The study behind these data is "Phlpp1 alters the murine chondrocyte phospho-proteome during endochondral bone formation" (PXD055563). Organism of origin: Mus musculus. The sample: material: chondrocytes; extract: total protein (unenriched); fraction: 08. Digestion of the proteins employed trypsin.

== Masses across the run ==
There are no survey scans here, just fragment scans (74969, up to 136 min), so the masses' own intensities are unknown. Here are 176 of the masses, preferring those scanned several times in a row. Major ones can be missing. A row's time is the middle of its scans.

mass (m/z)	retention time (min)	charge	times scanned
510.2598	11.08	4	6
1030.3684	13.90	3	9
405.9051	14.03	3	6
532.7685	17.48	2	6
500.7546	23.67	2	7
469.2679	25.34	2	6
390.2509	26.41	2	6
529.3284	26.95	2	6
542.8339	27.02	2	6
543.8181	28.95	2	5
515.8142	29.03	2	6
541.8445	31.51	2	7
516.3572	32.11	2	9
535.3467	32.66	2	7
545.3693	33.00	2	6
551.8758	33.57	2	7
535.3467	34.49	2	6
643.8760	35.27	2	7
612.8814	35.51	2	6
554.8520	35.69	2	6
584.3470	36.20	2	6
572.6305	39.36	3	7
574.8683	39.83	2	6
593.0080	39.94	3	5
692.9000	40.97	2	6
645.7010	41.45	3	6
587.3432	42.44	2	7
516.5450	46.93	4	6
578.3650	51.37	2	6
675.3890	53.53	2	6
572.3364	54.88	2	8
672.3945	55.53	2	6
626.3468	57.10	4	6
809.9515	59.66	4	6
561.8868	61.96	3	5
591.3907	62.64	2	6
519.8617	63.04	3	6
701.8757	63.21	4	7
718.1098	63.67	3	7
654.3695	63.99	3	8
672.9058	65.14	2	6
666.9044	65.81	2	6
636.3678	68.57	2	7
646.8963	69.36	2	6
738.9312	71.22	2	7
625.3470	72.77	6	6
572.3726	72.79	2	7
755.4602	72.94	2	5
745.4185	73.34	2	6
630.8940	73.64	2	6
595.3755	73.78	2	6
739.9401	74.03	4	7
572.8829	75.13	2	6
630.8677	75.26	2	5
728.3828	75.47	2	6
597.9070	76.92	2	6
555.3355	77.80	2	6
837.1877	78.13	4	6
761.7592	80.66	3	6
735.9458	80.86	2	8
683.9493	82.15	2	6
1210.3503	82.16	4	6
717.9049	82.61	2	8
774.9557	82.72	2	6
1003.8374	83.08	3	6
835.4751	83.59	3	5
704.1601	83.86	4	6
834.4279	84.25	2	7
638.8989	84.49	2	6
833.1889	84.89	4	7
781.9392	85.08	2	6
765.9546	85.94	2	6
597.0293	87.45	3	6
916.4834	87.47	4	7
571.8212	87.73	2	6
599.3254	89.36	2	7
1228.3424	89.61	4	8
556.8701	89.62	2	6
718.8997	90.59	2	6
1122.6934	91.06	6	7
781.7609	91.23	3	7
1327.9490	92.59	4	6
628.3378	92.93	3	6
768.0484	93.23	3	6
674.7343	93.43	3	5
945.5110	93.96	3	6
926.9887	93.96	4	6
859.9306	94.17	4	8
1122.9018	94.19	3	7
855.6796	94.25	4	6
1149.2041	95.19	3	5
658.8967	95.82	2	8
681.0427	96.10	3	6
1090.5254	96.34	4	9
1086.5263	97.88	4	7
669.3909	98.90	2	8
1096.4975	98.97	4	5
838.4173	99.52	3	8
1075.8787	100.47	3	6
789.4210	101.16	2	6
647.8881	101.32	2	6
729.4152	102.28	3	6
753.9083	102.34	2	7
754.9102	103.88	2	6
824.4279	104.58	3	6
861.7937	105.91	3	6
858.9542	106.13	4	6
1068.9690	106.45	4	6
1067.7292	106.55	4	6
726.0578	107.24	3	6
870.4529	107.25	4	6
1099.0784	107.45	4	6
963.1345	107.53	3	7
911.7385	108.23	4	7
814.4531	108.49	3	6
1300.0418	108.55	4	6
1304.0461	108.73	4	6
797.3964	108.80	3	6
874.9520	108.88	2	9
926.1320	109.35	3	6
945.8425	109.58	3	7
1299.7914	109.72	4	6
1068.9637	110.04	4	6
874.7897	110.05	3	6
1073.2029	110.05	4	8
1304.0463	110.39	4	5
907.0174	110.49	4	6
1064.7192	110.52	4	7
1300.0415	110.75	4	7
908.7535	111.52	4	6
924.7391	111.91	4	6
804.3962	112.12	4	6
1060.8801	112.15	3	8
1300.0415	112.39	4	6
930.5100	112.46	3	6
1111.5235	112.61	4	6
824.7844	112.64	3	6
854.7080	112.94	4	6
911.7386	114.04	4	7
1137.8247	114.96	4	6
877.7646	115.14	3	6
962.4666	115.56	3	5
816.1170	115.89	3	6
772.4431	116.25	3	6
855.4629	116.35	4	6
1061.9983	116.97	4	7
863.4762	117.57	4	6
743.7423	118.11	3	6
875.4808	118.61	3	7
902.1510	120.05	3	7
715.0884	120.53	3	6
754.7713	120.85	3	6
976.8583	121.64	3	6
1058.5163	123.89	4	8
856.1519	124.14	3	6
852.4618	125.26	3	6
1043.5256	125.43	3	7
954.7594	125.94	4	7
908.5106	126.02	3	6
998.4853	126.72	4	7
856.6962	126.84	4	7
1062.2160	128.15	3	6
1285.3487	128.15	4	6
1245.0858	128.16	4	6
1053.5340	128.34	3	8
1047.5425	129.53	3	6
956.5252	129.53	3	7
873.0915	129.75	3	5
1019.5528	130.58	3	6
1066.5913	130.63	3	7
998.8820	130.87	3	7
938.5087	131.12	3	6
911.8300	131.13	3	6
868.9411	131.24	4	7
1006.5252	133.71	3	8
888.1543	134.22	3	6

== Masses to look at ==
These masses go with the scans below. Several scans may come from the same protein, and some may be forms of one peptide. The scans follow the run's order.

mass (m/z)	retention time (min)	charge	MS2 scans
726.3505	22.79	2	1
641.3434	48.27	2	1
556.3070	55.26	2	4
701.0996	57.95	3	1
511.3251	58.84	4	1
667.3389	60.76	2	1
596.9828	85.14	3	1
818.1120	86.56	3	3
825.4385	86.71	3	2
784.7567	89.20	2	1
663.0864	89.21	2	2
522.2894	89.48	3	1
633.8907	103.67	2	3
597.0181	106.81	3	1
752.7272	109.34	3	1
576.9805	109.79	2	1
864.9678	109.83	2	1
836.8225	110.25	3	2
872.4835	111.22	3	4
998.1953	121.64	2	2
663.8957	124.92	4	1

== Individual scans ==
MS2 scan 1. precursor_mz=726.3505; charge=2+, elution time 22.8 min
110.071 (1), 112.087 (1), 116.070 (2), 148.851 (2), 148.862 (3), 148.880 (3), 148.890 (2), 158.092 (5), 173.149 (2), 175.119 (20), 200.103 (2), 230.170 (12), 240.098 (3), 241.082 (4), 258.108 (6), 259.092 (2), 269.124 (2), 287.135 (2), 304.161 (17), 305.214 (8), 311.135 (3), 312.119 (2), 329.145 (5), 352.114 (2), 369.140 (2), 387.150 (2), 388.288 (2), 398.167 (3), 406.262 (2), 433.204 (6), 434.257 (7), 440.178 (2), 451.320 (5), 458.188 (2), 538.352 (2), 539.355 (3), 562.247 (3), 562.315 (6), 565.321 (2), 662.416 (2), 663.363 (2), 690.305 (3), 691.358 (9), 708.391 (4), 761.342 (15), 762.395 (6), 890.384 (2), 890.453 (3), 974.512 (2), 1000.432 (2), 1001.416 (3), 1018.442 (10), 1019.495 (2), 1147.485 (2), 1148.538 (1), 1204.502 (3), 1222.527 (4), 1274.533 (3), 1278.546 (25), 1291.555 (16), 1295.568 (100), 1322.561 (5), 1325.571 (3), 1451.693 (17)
What each peak is: imm. R-NH3 112.087, y1-NH3 158.092, y1 175.119, y2-NH3 287.135, y2 304.161, intact tag 305.214, int(QEA-H2O) 311.135, int(QEA) 329.145, int(QEE-H2O) 369.140, int(QEE) 387.150, a1 406.262, y3 433.204, b1 434.257, int(EAQE) 458.188, y4 562.247, b2 562.315, a3 663.363, y5 690.305, b3 691.358, y6 761.342, b4 762.395, y7 890.384, b5 890.453, y8-H2O 1000.432, y8-NH3 1001.416, y8 1018.442, b6 1019.495, b7 1148.538, prec 1451.693
Peptide candidates:
1. (+304.21)-EQEAQEEER | 99%

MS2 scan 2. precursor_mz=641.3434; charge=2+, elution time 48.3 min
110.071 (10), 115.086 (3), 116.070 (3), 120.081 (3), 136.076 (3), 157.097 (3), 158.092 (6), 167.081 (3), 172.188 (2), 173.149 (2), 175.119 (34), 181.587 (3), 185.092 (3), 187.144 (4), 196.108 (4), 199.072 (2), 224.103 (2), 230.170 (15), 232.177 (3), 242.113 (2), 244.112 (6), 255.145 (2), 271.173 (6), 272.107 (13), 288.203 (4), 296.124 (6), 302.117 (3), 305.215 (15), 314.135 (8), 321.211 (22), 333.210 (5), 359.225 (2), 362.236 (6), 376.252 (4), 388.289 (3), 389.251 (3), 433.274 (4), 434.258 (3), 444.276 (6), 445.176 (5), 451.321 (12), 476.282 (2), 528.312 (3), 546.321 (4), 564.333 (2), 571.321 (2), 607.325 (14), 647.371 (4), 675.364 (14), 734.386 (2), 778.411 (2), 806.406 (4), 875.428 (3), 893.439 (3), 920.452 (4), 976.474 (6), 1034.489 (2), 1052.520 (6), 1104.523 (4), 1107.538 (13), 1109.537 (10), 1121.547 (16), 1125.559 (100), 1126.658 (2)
What each peak is: y1-NH3 158.092, y1 175.119, y2 288.203, int(PSE-H2O) 296.124, intact tag 305.215, int(PSE) 314.135, b1 362.236, y3 389.251, int(PSEM) 445.176, y4 476.282, b3-H2O 528.312, b3 546.321, y5 607.325, a4 647.371, b4 675.364, a5 778.411, b5 806.406, b6-H2O 875.428, b6 893.439, y8 920.452, b7-H2O 976.474
Peptide candidates:
1. (+304.21)-GPSEMSTIR | 99%

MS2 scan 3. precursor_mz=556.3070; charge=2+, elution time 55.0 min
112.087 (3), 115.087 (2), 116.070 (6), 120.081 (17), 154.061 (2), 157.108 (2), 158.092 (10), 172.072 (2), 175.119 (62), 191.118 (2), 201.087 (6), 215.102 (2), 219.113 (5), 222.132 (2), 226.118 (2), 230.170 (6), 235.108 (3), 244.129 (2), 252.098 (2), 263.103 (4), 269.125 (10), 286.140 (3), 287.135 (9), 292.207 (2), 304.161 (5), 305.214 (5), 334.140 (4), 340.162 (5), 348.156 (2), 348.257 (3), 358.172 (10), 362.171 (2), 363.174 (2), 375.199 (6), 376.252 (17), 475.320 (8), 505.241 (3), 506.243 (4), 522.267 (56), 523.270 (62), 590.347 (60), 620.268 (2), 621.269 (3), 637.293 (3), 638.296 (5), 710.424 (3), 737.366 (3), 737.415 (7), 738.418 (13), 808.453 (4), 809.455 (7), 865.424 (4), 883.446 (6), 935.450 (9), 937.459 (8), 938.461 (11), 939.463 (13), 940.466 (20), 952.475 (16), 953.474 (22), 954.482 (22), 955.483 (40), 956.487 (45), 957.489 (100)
What each peak is: imm. R-NH3 112.087, imm. F 120.081, y1-H2O 157.108, y1-NH3 158.092, y1 175.119, y2-NH3 287.135, y2 304.161, intact tag 305.214, int(DFA) 334.140, int(FAE) 348.156, a1 348.257, y3-NH3 358.172, int(VDF) 362.171, y3 375.199, b1 376.252, b2 475.320, y4-NH3 505.241, y4 522.267, b3 590.347, y5-NH3 620.268, y5 637.293, b4 737.415, b5 808.453
Peptide candidates:
1. (+304.21)-AVDFAER | 99%

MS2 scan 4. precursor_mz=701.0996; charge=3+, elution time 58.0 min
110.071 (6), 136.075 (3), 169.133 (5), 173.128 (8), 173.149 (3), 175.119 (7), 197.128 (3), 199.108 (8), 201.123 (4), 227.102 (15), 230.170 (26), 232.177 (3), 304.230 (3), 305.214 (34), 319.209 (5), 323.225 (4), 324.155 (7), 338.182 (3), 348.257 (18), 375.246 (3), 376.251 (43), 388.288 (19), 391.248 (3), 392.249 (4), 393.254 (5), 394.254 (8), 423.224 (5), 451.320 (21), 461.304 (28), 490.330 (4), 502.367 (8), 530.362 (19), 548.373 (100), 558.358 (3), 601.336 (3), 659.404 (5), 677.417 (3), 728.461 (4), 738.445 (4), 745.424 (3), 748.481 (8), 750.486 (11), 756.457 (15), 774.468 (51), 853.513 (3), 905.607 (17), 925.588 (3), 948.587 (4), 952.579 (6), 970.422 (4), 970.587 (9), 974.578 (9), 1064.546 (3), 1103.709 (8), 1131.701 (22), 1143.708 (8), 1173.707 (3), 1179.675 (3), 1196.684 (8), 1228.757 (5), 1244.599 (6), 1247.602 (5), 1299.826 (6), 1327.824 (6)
What each peak is: int(PV-CO) 169.133, int(PV) 197.128, int(PE-CO) 199.108, int(PE) 227.102, intact tag 305.214, int(PEP) 324.155, a1 348.257, b1 376.251, int(PEPV) 423.224, y1 451.320, y2-H2O 530.362, y2 548.373, y3-H2O 659.404, y3 677.417, y4-H2O 756.457, y4 774.468, int(PK(+304.21)PEP) 853.513, b3 905.607, y6-H2O 952.579, y6 970.587, a5 1103.709, b5 1131.701, y8 1196.684, b6 1228.757, a7 1299.826, b7 1327.824
Peptide candidates:
1. (+304.21)-APK(+304.21)PEPVPEPK(+304.21) | 99%

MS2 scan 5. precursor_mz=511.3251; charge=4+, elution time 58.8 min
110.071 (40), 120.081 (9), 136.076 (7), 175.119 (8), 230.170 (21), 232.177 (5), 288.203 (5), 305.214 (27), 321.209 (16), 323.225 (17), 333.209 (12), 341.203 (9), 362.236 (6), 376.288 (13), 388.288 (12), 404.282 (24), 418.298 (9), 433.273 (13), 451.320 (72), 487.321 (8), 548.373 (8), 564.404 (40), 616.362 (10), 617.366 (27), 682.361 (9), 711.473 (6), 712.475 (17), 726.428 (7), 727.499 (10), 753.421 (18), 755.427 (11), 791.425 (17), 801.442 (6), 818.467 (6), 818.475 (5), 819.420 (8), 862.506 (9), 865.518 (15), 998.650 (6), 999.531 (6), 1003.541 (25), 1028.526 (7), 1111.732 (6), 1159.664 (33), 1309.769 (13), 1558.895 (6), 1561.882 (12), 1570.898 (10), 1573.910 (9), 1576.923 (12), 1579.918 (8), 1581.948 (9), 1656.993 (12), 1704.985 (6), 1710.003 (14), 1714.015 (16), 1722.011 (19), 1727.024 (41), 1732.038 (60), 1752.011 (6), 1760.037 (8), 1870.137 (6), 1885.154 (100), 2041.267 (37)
What each peak is: intact tag 305.214, a1 376.288, b1 404.282, y1 451.320, b4-NH3 801.442, b4 818.467, y3 998.650, y4 1111.732, b7 1159.664
Peptide candidates:
1. (+304.21)-VREELIDK(+304.21)K(+304.21) | 99%

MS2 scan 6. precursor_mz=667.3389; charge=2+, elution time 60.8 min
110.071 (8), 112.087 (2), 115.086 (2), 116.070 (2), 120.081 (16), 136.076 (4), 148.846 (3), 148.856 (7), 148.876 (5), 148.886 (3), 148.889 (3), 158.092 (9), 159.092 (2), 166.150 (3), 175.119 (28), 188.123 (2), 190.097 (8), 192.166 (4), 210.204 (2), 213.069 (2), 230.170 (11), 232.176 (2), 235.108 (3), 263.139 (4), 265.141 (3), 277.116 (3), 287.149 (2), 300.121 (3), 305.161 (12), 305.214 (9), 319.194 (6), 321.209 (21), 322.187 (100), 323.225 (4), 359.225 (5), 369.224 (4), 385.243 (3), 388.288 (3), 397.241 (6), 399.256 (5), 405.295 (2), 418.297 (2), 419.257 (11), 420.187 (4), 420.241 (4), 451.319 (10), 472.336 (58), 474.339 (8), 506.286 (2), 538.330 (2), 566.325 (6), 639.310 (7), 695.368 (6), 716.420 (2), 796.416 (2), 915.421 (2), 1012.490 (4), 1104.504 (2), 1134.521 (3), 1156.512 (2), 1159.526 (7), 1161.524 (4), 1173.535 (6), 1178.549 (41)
What each peak is: imm. R-NH3 112.087, imm. F 120.081, y1-NH3 158.092, y1 175.119, int(FE) 277.116, y2-NH3 305.161, intact tag 305.214, y2 322.187, b1 419.257, y3-NH3 420.187, a2 538.330, b2 566.325, y5 639.310, b3 695.368, b4 796.416, y7 915.421, b6 1012.490
Peptide candidates:
1. (+304.21)-NFETTDFR | 99%

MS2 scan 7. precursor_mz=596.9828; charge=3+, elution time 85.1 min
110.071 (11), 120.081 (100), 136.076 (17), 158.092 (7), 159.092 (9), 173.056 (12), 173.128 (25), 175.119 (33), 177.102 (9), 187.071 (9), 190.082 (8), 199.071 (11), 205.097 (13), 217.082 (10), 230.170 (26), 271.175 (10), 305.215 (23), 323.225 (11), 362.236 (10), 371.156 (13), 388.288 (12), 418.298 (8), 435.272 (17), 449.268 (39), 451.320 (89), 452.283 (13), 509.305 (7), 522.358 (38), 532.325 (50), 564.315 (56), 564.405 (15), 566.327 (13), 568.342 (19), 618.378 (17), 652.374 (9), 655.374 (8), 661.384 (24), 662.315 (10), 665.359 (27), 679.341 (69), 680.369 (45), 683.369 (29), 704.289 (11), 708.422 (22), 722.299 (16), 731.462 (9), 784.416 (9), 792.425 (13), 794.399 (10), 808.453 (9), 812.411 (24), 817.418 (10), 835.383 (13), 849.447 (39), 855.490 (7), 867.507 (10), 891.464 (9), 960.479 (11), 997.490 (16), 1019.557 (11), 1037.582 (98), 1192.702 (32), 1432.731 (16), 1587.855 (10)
What each peak is: imm. F 120.081, imm. Y 136.076, intact tag 305.215, int(PASD) 371.156, y1 451.320, y2 522.358, b7-H2O 704.289, y4 708.422, b7 722.299, b8 835.383, y5 855.490
Peptide candidates:
1. SPASDTYIVFGEAK(+304.21) | 90%
Further peaks fit a co-eluting peptide: (+304.21)-GSFSEQGINEFLR, 3+, precursor 596.65. Ions: y1 175.119, y3 435.272, b2 449.268, y4 564.315, b4 683.369, b5 812.411, b7 997.490

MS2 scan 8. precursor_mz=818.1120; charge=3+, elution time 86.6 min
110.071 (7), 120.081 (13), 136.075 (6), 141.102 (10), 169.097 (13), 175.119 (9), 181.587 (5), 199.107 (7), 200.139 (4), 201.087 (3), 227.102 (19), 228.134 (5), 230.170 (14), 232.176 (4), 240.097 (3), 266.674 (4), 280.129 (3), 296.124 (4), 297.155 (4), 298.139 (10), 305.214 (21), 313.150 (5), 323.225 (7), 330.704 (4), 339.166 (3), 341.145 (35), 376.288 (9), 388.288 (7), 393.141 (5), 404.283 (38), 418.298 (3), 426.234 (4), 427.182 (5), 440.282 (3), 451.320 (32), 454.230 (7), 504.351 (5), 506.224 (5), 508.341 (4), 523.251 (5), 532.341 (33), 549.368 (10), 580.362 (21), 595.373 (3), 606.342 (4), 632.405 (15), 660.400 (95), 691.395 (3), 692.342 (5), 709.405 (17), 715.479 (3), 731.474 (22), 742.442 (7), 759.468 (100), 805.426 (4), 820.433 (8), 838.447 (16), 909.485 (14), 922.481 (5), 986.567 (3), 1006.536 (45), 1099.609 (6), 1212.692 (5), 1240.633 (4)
What each peak is: imm. F 120.081, int(PA-CO) 141.102, int(PA) 169.097, int(PE-CO) 199.107, int(QV-CO) 200.139, int(AE) 201.087, int(PE) 227.102, int(QV) 228.134, int(PAE-H2O) 280.129, int(PAE) 298.139, intact tag 305.214, int(PEN) 341.145, a1 376.288, b1 404.283, int(PAEE) 427.182, y1 451.320, int(QVPE) 454.230, a2 504.351, b2 532.341, y2 580.362, a3 632.405, b3 660.400, y3-H2O 691.395, y3 709.405, a4 731.474, b4-NH3 742.442, b4 759.468, y4-H2O 820.433, y4 838.447, y5 909.485, y6 1006.536, b7 1099.609, b8 1212.692, y8 1240.633
Peptide candidates:
1. (+304.21)-VQQVPENISFPAEEEK(+304.21) | 99%

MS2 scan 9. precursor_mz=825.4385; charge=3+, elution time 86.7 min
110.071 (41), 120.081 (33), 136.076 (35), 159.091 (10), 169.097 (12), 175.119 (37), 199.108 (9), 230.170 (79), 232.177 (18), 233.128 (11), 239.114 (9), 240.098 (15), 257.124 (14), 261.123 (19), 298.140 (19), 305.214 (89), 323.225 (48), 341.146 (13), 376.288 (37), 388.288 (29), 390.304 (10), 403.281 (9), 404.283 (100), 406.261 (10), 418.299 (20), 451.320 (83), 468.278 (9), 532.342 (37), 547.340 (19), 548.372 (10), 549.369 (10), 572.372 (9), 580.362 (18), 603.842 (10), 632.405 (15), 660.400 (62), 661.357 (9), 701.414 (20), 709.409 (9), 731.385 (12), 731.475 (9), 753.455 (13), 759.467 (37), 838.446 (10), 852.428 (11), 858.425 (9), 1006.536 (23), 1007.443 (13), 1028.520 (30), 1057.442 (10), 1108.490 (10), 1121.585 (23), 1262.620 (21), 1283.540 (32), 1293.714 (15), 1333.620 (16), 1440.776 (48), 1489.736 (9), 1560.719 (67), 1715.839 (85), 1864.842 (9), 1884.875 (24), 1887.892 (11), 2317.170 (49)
Compared with scan 8, the neutral mass is about 21.98 Da heavier. Recurring here: scan 8's b1, b2, b3, b4, y1 and y2. Shifted by that mass: scan 8's y3 to 731.385, y6 to 1028.520, y8 to 1262.620.
What each peak is: imm. F 120.081, int(PAE) 298.140, intact tag 305.214, int(PEN) 341.146, a1 376.288, b1 404.283, y1 451.320, b2 532.342, y2 580.362, a3 632.405, b3 660.400, y3 731.385, a4 731.475, b4 759.467, y12++ 858.425, y6 1028.520, y8 1262.620, y10 1489.736, y12 1715.839
Peptide candidates:
1. (+304.21)-VQQVPENISFPAEEEK(+304.21), carrying a sodium ion in place of a proton (+21.982 Da) at an undetermined site | 90%

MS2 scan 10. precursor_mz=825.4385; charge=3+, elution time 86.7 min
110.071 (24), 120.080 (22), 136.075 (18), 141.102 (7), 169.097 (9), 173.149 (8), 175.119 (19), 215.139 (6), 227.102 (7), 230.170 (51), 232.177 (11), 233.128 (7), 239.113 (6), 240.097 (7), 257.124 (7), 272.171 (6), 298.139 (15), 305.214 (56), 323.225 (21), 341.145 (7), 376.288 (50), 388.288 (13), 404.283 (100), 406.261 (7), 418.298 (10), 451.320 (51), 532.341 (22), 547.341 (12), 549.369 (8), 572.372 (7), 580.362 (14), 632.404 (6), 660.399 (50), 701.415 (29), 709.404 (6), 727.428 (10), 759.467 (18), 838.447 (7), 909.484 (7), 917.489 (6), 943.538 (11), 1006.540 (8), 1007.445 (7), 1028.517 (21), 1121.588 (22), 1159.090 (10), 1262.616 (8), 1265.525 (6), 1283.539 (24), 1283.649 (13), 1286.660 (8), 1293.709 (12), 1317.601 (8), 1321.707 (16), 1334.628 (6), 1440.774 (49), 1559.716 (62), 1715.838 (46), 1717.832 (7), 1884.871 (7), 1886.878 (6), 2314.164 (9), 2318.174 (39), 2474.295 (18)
Same precursor as scan 9 and at about the same time. A modification may sit on another residue here, which would move the fragments between the two sites. The peaks in common include that scan's b1, b2, b3, b4, y1, y2 and y12.
What each peak is: imm. F 120.080, int(PAE) 298.139, intact tag 305.214, a1 376.288, b1 404.283, y1 451.320, b2 532.341, y2 580.362, a3 632.404, b3 660.399, y3 709.404, b4 759.467, y4 838.447, y5 909.484, y6 1006.540, b7 1121.588, a9 1293.709, b9 1321.707, y12 1715.838, prec 2474.295
Peptide candidates:
1. (+304.21)-VQQVPENISFPAEEEK(+304.21) with a sodium ion in place of a proton (+21.982 Da); the site is not settled | 90%

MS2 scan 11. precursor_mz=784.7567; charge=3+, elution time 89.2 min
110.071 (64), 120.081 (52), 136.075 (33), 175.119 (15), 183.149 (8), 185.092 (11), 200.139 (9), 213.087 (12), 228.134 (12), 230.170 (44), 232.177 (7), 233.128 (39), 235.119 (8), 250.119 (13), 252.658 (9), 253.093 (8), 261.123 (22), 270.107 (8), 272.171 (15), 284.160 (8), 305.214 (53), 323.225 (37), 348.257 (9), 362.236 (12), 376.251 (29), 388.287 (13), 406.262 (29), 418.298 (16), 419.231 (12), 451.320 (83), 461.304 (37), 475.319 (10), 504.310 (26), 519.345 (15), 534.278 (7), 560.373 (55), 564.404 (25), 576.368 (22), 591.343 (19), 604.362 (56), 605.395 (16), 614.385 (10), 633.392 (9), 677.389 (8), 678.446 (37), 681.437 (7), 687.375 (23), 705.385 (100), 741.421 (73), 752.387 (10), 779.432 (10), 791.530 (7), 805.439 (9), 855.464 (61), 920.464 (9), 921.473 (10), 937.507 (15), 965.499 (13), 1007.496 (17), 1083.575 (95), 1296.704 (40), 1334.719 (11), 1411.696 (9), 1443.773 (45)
What each peak is: imm. Y 136.075, int(N(+0.98)GP) 270.107, intact tag 305.214, a1 348.257, b1 376.251, y1 451.320, b2 504.310, y2 564.404, b3 591.343, a4 677.389, y3 678.446, b4-H2O 687.375, b4 705.385, y4 791.530, a6 937.507, b6 965.499
Peptide candidates:
1. (+304.21)-AQSNPYYN(+0.98)GPYLNLK(+304.21) via the M+1 peak | 90%

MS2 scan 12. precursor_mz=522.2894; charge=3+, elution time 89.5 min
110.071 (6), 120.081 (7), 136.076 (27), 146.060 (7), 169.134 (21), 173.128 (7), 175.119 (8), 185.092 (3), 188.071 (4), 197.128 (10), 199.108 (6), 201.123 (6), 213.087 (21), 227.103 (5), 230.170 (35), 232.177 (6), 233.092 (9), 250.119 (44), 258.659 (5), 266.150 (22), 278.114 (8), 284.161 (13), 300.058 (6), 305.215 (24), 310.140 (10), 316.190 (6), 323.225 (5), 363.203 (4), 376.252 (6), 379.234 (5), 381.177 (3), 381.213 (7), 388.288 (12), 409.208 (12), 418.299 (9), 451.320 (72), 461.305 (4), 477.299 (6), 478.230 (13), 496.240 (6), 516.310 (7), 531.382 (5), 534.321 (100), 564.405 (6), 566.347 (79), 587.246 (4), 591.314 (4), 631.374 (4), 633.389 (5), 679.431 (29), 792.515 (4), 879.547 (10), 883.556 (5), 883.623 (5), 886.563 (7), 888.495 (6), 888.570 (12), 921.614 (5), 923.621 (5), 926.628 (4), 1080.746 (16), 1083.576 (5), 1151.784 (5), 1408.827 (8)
What each peak is: imm. Y 136.076, a2 250.119, int(PVS-H2O) 266.150, b2 278.114, int(PVS) 284.161, intact tag 305.215, int(PDP) 310.140, int(PDPV) 409.208, y1 451.320, int(PDPVS) 496.240, y2 566.347, b5 587.246, y3 679.431, y4 792.515, y5 879.547
Peptide candidates:
1. NYPDPVSIIDK(+304.21) | 99%

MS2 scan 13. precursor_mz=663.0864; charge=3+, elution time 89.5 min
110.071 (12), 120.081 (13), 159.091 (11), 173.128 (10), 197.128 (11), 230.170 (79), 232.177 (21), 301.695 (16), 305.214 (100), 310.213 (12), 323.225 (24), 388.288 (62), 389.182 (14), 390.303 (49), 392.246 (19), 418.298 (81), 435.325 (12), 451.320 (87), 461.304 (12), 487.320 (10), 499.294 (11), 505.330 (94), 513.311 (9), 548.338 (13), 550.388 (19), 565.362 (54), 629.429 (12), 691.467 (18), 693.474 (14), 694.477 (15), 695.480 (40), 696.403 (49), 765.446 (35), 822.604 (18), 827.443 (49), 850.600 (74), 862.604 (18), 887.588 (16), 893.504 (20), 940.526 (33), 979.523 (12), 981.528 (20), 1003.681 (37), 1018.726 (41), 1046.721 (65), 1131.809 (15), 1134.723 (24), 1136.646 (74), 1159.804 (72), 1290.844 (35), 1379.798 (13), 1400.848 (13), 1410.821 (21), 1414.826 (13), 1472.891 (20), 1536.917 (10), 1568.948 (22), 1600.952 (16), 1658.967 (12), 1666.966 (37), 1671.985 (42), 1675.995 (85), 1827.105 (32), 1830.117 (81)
What each peak is: -
Peptide candidates: no confident match

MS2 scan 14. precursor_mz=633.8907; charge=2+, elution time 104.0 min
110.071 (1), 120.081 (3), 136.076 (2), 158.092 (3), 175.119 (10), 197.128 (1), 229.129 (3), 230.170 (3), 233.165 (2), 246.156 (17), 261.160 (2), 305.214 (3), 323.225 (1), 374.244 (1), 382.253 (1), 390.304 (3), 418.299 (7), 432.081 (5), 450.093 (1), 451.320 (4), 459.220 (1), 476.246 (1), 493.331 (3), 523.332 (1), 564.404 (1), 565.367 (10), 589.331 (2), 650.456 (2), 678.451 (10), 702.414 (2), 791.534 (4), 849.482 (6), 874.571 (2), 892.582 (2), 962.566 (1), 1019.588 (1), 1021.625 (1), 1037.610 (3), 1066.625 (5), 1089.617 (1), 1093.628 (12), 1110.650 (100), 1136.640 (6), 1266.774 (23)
What each peak is: imm. F 120.081, y1-NH3 158.092, y1 175.119, y2-NH3 229.129, y2 246.156, intact tag 305.214, int(FIL) 374.244, a1 390.304, b1 418.299, y4-NH3 459.220, y4 476.246, b2 565.367, y5 589.331, a3 650.456, b3 678.451, y6 702.414, b4 791.534, y7 849.482, b5-H2O 874.571, b5 892.582, b6 1021.625, prec 1266.774
Peptide candidates:
1. (+304.21)-LFILTEAR | 99%

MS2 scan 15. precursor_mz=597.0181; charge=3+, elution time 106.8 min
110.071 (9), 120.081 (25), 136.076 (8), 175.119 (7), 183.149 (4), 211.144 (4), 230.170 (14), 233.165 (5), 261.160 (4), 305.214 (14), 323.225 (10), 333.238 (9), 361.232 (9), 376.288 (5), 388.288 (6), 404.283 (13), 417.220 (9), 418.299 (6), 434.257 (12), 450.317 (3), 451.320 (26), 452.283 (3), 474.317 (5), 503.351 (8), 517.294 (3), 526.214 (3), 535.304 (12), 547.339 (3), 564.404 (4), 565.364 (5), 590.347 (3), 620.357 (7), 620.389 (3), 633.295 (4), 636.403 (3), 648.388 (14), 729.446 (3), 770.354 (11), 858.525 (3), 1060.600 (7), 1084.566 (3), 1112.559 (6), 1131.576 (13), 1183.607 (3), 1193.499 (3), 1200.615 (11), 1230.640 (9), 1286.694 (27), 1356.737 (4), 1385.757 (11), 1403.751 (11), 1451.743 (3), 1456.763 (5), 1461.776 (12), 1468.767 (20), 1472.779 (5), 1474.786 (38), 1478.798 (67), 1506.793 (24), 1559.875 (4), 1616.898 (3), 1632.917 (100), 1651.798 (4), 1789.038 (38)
What each peak is: intact tag 305.214, a1 376.288, b1 404.283, y1 451.320, b2 503.351, y2 564.404, b4 729.446, y6 1060.600, a7 1084.566, b7 1112.559, y8 1286.694, y9 1385.757, prec 1789.038
Peptide candidates:
1. (+304.21)-VVPEMTEILK(+304.21) with a sodium ion in place of a proton (+21.982 Da) (unlocalised) | 90%

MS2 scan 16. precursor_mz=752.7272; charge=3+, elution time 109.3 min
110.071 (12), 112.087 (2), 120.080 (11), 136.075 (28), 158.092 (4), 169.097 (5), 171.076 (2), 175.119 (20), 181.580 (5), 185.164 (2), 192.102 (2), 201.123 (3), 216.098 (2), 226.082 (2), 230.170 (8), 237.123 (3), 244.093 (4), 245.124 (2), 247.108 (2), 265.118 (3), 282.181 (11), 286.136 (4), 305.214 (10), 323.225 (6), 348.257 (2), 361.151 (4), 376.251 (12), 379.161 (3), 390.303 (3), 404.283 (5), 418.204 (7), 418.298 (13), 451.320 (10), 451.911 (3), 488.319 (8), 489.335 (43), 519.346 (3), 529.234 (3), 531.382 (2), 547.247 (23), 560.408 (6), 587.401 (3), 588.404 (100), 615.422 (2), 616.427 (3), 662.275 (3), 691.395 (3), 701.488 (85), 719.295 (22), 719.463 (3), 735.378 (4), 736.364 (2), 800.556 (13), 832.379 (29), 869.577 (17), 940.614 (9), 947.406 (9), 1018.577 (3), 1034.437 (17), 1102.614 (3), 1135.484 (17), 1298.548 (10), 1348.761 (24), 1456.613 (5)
What each peak is: imm. R-NH3 112.087, imm. Y 136.075, y1-NH3 158.092, y1 175.119, int(EN-CO) 216.098, int(EN-H2O) 226.082, int(EN) 244.093, y4-H2O++ 265.118, intact tag 305.214, a1 348.257, b1 376.251, y3 418.204, b2 489.335, y4-H2O 529.234, y4 547.247, a3 560.408, b3 588.404, y5 662.275, b4 701.488, y6 719.295, b5 800.556, y7 832.379, b6-H2O 869.577, b7-H2O 940.614, y8 947.406, y9 1034.437, y10 1135.484, y11 1298.548, y13 1456.613
Peptide candidates:
1. (+304.21)-ALVLVSAYTSDLGDENER | 99%

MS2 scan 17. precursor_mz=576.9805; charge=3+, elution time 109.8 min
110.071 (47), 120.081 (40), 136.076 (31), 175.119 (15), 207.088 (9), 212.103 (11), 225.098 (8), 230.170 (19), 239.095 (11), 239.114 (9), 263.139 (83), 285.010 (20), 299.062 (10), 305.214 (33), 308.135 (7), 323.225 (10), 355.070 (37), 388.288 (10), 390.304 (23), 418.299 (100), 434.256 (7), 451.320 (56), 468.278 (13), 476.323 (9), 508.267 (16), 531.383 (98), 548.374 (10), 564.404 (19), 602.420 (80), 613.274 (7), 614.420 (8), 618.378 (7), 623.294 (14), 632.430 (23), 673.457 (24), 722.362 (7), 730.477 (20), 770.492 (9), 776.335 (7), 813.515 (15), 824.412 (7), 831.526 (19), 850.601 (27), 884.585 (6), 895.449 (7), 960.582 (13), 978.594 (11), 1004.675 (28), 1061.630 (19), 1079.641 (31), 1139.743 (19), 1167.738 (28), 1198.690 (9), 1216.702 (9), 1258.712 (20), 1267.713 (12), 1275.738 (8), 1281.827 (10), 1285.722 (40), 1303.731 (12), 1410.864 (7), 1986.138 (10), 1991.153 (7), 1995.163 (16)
What each peak is: imm. H 110.071, imm. F 120.081, imm. Y 136.076, int(HS-H2O) 207.088, int(HS) 225.098, int(TH) 239.114, y2 263.139, intact tag 305.214, a1 390.304, b1 418.299, b2 531.383, b3 602.420, b4 673.457, b5 730.477, b6-H2O 813.515, b6 831.526, b7-H2O 960.582, b7 978.594, b8-H2O 1061.630, b8 1079.641, b9-H2O 1198.690, b9 1216.702, a10 1275.738, b10-H2O 1285.722, b10 1303.731
Peptide candidates:
1. (+304.21)-LLAAGTFTHSYPF | 99%

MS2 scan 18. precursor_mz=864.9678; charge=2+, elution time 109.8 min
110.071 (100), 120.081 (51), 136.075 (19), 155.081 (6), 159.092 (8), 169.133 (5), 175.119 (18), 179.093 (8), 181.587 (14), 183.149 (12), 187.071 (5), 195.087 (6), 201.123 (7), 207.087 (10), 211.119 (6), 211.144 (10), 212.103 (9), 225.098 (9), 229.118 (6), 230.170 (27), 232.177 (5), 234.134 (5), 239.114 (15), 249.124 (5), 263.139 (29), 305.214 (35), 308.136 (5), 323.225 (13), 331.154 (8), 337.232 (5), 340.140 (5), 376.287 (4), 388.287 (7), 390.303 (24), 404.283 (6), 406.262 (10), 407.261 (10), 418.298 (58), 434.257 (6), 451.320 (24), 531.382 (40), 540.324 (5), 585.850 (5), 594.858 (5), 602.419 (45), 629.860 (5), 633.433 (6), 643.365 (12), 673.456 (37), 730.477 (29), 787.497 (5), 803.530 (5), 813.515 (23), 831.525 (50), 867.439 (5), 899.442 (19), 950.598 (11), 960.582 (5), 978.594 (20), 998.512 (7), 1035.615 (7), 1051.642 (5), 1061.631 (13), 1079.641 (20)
Same neutral mass as scan 17, at another charge and at about the same time. The peaks in common include that scan's b2, b3, b4, b5, b6, b7, b8 and y2.
What each peak is: imm. H 110.071, imm. F 120.081, imm. Y 136.075, int(HS-H2O) 207.087, int(TH-CO) 211.119, int(HS) 225.098, int(TH) 239.114, int(TF) 249.124, y2 263.139, intact tag 305.214, a1 390.303, b1 418.298, b2 531.382, b3 602.419, b10-H2O++ 643.365, b4 673.456, b5 730.477, a6 803.530, b6-H2O 813.515, b6 831.525, a7 950.598, b7-H2O 960.582, b7 978.594, a8 1051.642, b8-H2O 1061.631, b8 1079.641
Peptide candidates:
1. (+304.21)-LLAAGTFTHSYPF | 99%

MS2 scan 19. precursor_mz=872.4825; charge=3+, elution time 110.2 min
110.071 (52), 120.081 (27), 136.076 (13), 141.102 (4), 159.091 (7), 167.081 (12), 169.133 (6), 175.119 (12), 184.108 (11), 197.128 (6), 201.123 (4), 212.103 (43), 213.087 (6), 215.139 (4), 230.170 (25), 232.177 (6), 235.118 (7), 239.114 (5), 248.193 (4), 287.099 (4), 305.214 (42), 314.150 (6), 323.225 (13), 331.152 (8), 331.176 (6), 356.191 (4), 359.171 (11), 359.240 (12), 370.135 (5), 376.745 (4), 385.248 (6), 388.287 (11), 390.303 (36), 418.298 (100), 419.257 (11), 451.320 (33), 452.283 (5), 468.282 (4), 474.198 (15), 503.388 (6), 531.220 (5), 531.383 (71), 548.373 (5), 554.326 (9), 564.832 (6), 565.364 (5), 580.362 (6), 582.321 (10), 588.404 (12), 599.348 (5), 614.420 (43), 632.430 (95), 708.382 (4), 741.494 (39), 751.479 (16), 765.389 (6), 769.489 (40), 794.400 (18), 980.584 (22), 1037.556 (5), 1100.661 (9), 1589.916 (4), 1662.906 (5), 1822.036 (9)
What each peak is: imm. Y 136.076, y1 175.119, intact tag 305.214, y3 359.240, b1 419.257, a2 554.326, b2 582.321, y8++ 599.348, y7 765.389, b4 794.400, y14 1822.036
Peptide candidates:
1. (+304.21)-NYPDPVSIIDK(+304.21)YGADALR | 80%
2. other | 20%

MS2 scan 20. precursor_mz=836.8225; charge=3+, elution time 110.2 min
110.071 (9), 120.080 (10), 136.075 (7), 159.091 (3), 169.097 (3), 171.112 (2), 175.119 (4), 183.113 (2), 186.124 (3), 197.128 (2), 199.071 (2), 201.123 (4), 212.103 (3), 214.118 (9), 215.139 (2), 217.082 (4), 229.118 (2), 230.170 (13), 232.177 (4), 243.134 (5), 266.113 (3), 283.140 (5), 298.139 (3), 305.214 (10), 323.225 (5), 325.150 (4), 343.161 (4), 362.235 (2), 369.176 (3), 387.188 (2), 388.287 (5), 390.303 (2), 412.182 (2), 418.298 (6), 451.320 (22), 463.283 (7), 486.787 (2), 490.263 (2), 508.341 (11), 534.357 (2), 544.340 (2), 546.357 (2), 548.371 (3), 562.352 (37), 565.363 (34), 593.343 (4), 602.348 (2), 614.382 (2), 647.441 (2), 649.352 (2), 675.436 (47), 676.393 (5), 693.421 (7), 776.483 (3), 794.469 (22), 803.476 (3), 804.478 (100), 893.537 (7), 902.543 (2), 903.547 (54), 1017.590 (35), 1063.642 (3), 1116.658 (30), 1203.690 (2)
What each peak is: int(LG) 171.112, int(TV-H2O) 183.113, int(VN-CO) 186.124, int(SE-H2O) 199.071, int(TV) 201.123, int(VN) 214.118, int(IE-CO) 215.139, int(SE) 217.082, int(EV) 229.118, int(IE) 243.134, intact tag 305.214, int(EVN-H2O) 325.150, int(EVN) 343.161, b1 362.235, int(SELG) 387.188, y1 451.320, b2 463.283, y2 508.341, a3 534.357, b3-H2O 544.340, b3 562.352, y3 565.363, a4 647.441, b4 675.436, y4-NH3 676.393, y4 693.421, a5 776.483, y5 794.469, b5 804.478, y6 893.537, b6 903.547, b7 1017.590, y8 1063.642, b8 1116.658, b9 1203.690
Peptide candidates:
1. (+304.21)-GTVIEVNVSELGLVTQGGK(+304.21) | 99%

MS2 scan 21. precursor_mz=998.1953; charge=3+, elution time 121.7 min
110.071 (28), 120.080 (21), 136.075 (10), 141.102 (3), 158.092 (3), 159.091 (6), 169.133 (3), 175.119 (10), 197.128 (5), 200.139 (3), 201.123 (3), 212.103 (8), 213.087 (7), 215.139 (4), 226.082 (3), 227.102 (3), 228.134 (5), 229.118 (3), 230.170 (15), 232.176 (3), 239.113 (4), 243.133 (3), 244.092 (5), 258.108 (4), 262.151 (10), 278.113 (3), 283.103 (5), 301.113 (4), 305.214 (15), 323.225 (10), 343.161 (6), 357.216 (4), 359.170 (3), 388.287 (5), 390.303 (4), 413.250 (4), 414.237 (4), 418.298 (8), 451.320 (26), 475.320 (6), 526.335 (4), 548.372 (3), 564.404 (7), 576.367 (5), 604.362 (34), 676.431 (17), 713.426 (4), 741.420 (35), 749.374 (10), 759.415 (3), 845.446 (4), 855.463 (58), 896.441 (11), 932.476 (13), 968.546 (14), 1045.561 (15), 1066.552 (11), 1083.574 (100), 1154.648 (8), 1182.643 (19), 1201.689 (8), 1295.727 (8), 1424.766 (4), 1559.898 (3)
What each peak is: -
Peptide candidates: no confident match

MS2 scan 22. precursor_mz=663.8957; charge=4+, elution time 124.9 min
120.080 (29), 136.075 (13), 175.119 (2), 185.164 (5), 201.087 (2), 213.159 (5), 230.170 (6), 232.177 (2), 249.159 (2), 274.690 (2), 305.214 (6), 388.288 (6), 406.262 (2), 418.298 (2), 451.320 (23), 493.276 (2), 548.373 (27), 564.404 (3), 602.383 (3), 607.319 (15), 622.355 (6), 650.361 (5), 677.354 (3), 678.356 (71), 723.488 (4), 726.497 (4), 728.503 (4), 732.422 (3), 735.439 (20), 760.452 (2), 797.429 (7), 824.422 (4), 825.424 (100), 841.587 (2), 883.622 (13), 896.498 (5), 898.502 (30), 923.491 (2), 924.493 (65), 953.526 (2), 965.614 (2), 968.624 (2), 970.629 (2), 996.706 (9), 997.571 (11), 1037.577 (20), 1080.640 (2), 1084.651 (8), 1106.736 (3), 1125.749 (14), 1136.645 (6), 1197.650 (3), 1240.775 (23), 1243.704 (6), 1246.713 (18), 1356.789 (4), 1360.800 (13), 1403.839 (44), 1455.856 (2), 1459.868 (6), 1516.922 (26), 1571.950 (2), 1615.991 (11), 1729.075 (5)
What each peak is: imm. F 120.080, imm. Y 136.075, int(VL-CO) 185.164, int(VL) 213.159, intact tag 305.214, y1 451.320, b2 493.276, b4 607.319, a5 650.361, b5 678.356, a6 797.429, b6 825.424, y2 883.622, a7 896.498, b7 924.493, y3 996.706, b8 1037.577, y14++ 1080.640, y4 1125.749, b9 1136.645, y5 1240.775, y6 1403.839, y7 1516.922, y8 1615.991, y9 1729.075
Peptide candidates:
1. (+304.21)-GMGGAFVLVLYDEIK(+304.21)K(+304.21) | 99%
Further peaks fit a co-eluting peptide: (+304.21)-SVMLYVAEMIPK(+304.21), 3+, precursor 663.72. Ions: y2 548.373, b3 622.355, b4 735.439, b5 898.502, b6 997.571, b8 1197.650

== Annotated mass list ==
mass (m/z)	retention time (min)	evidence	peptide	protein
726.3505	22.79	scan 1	(+304.21)-EQEAQEEER	Lmo7
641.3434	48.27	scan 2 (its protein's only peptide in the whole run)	(+304.21)-GPSEMSTIR	Zswim8 (rests on one peptide)
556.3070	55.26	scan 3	(+304.21)-AVDFAER	Rpl8
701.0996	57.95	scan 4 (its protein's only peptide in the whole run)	(+304.21)-APK(+304.21)PEPVPEPK(+304.21)	Srrm1 (rests on one peptide)
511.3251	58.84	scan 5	(+304.21)-VREELIDK(+304.21)K(+304.21)	Iars1
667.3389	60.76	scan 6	(+304.21)-NFETTDFR	Lmo7
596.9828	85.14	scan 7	SPASDTYIVFGEAK(+304.21)	Naca
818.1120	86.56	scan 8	(+304.21)-VQQVPENISFPAEEEK(+304.21)	Iars1
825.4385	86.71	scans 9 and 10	(+304.21)-VQQVPENISFPAEEEK(+304.21) and a sodium ion in place of a proton (+21.982 Da), position not fixed by the fragments	Iars1
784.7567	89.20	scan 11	(+304.21)-AQSNPYYN(+0.98)GPYLNLK(+304.21) via the M+1 peak	Lmo7
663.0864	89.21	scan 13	no label	-
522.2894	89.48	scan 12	NYPDPVSIIDK(+304.21)	Iars1
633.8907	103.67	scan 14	(+304.21)-LFILTEAR	Iars1
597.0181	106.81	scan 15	(+304.21)-VVPEMTEILK(+304.21) plus a sodium ion in place of a proton (+21.982 Da), site not determined	Etfa
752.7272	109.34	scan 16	(+304.21)-ALVLVSAYTSDLGDENER	Rbbp9
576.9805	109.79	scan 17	(+304.21)-LLAAGTFTHSYPF	Iars1
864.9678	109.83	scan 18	(+304.21)-LLAAGTFTHSYPF	Iars1
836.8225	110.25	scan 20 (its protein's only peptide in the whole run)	(+304.21)-GTVIEVNVSELGLVTQGGK(+304.21)	Nsa2 (rests on one peptide)
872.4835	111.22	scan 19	(+304.21)-NYPDPVSIIDK(+304.21)YGADALR (uncertain)	Iars1, if the peptide is right
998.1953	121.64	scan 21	no label	-
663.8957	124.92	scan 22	(+304.21)-GMGGAFVLVLYDEIK(+304.21)K(+304.21)	Slc25a5 (or a close relative)

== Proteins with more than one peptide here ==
- Scans 1, 6 and 11: 3 peptides of LIM domain only 7 (Lmo7, A0AAQ4VMW3). These scans cover residues 29-36, 128-142 and 1357-1365 of its 1713 residues.
- Scans 5, 8, 9, 10, 12, 14, 17 and 18: 5 peptides of Isoleucine--tRNA ligase, cytoplasmic (Iars1, Q8BU30). These scans cover residues 2-17, 255-262, 387-399, 607-617 and 809-817 of its 1262 residues. Scan 19 may belong here too.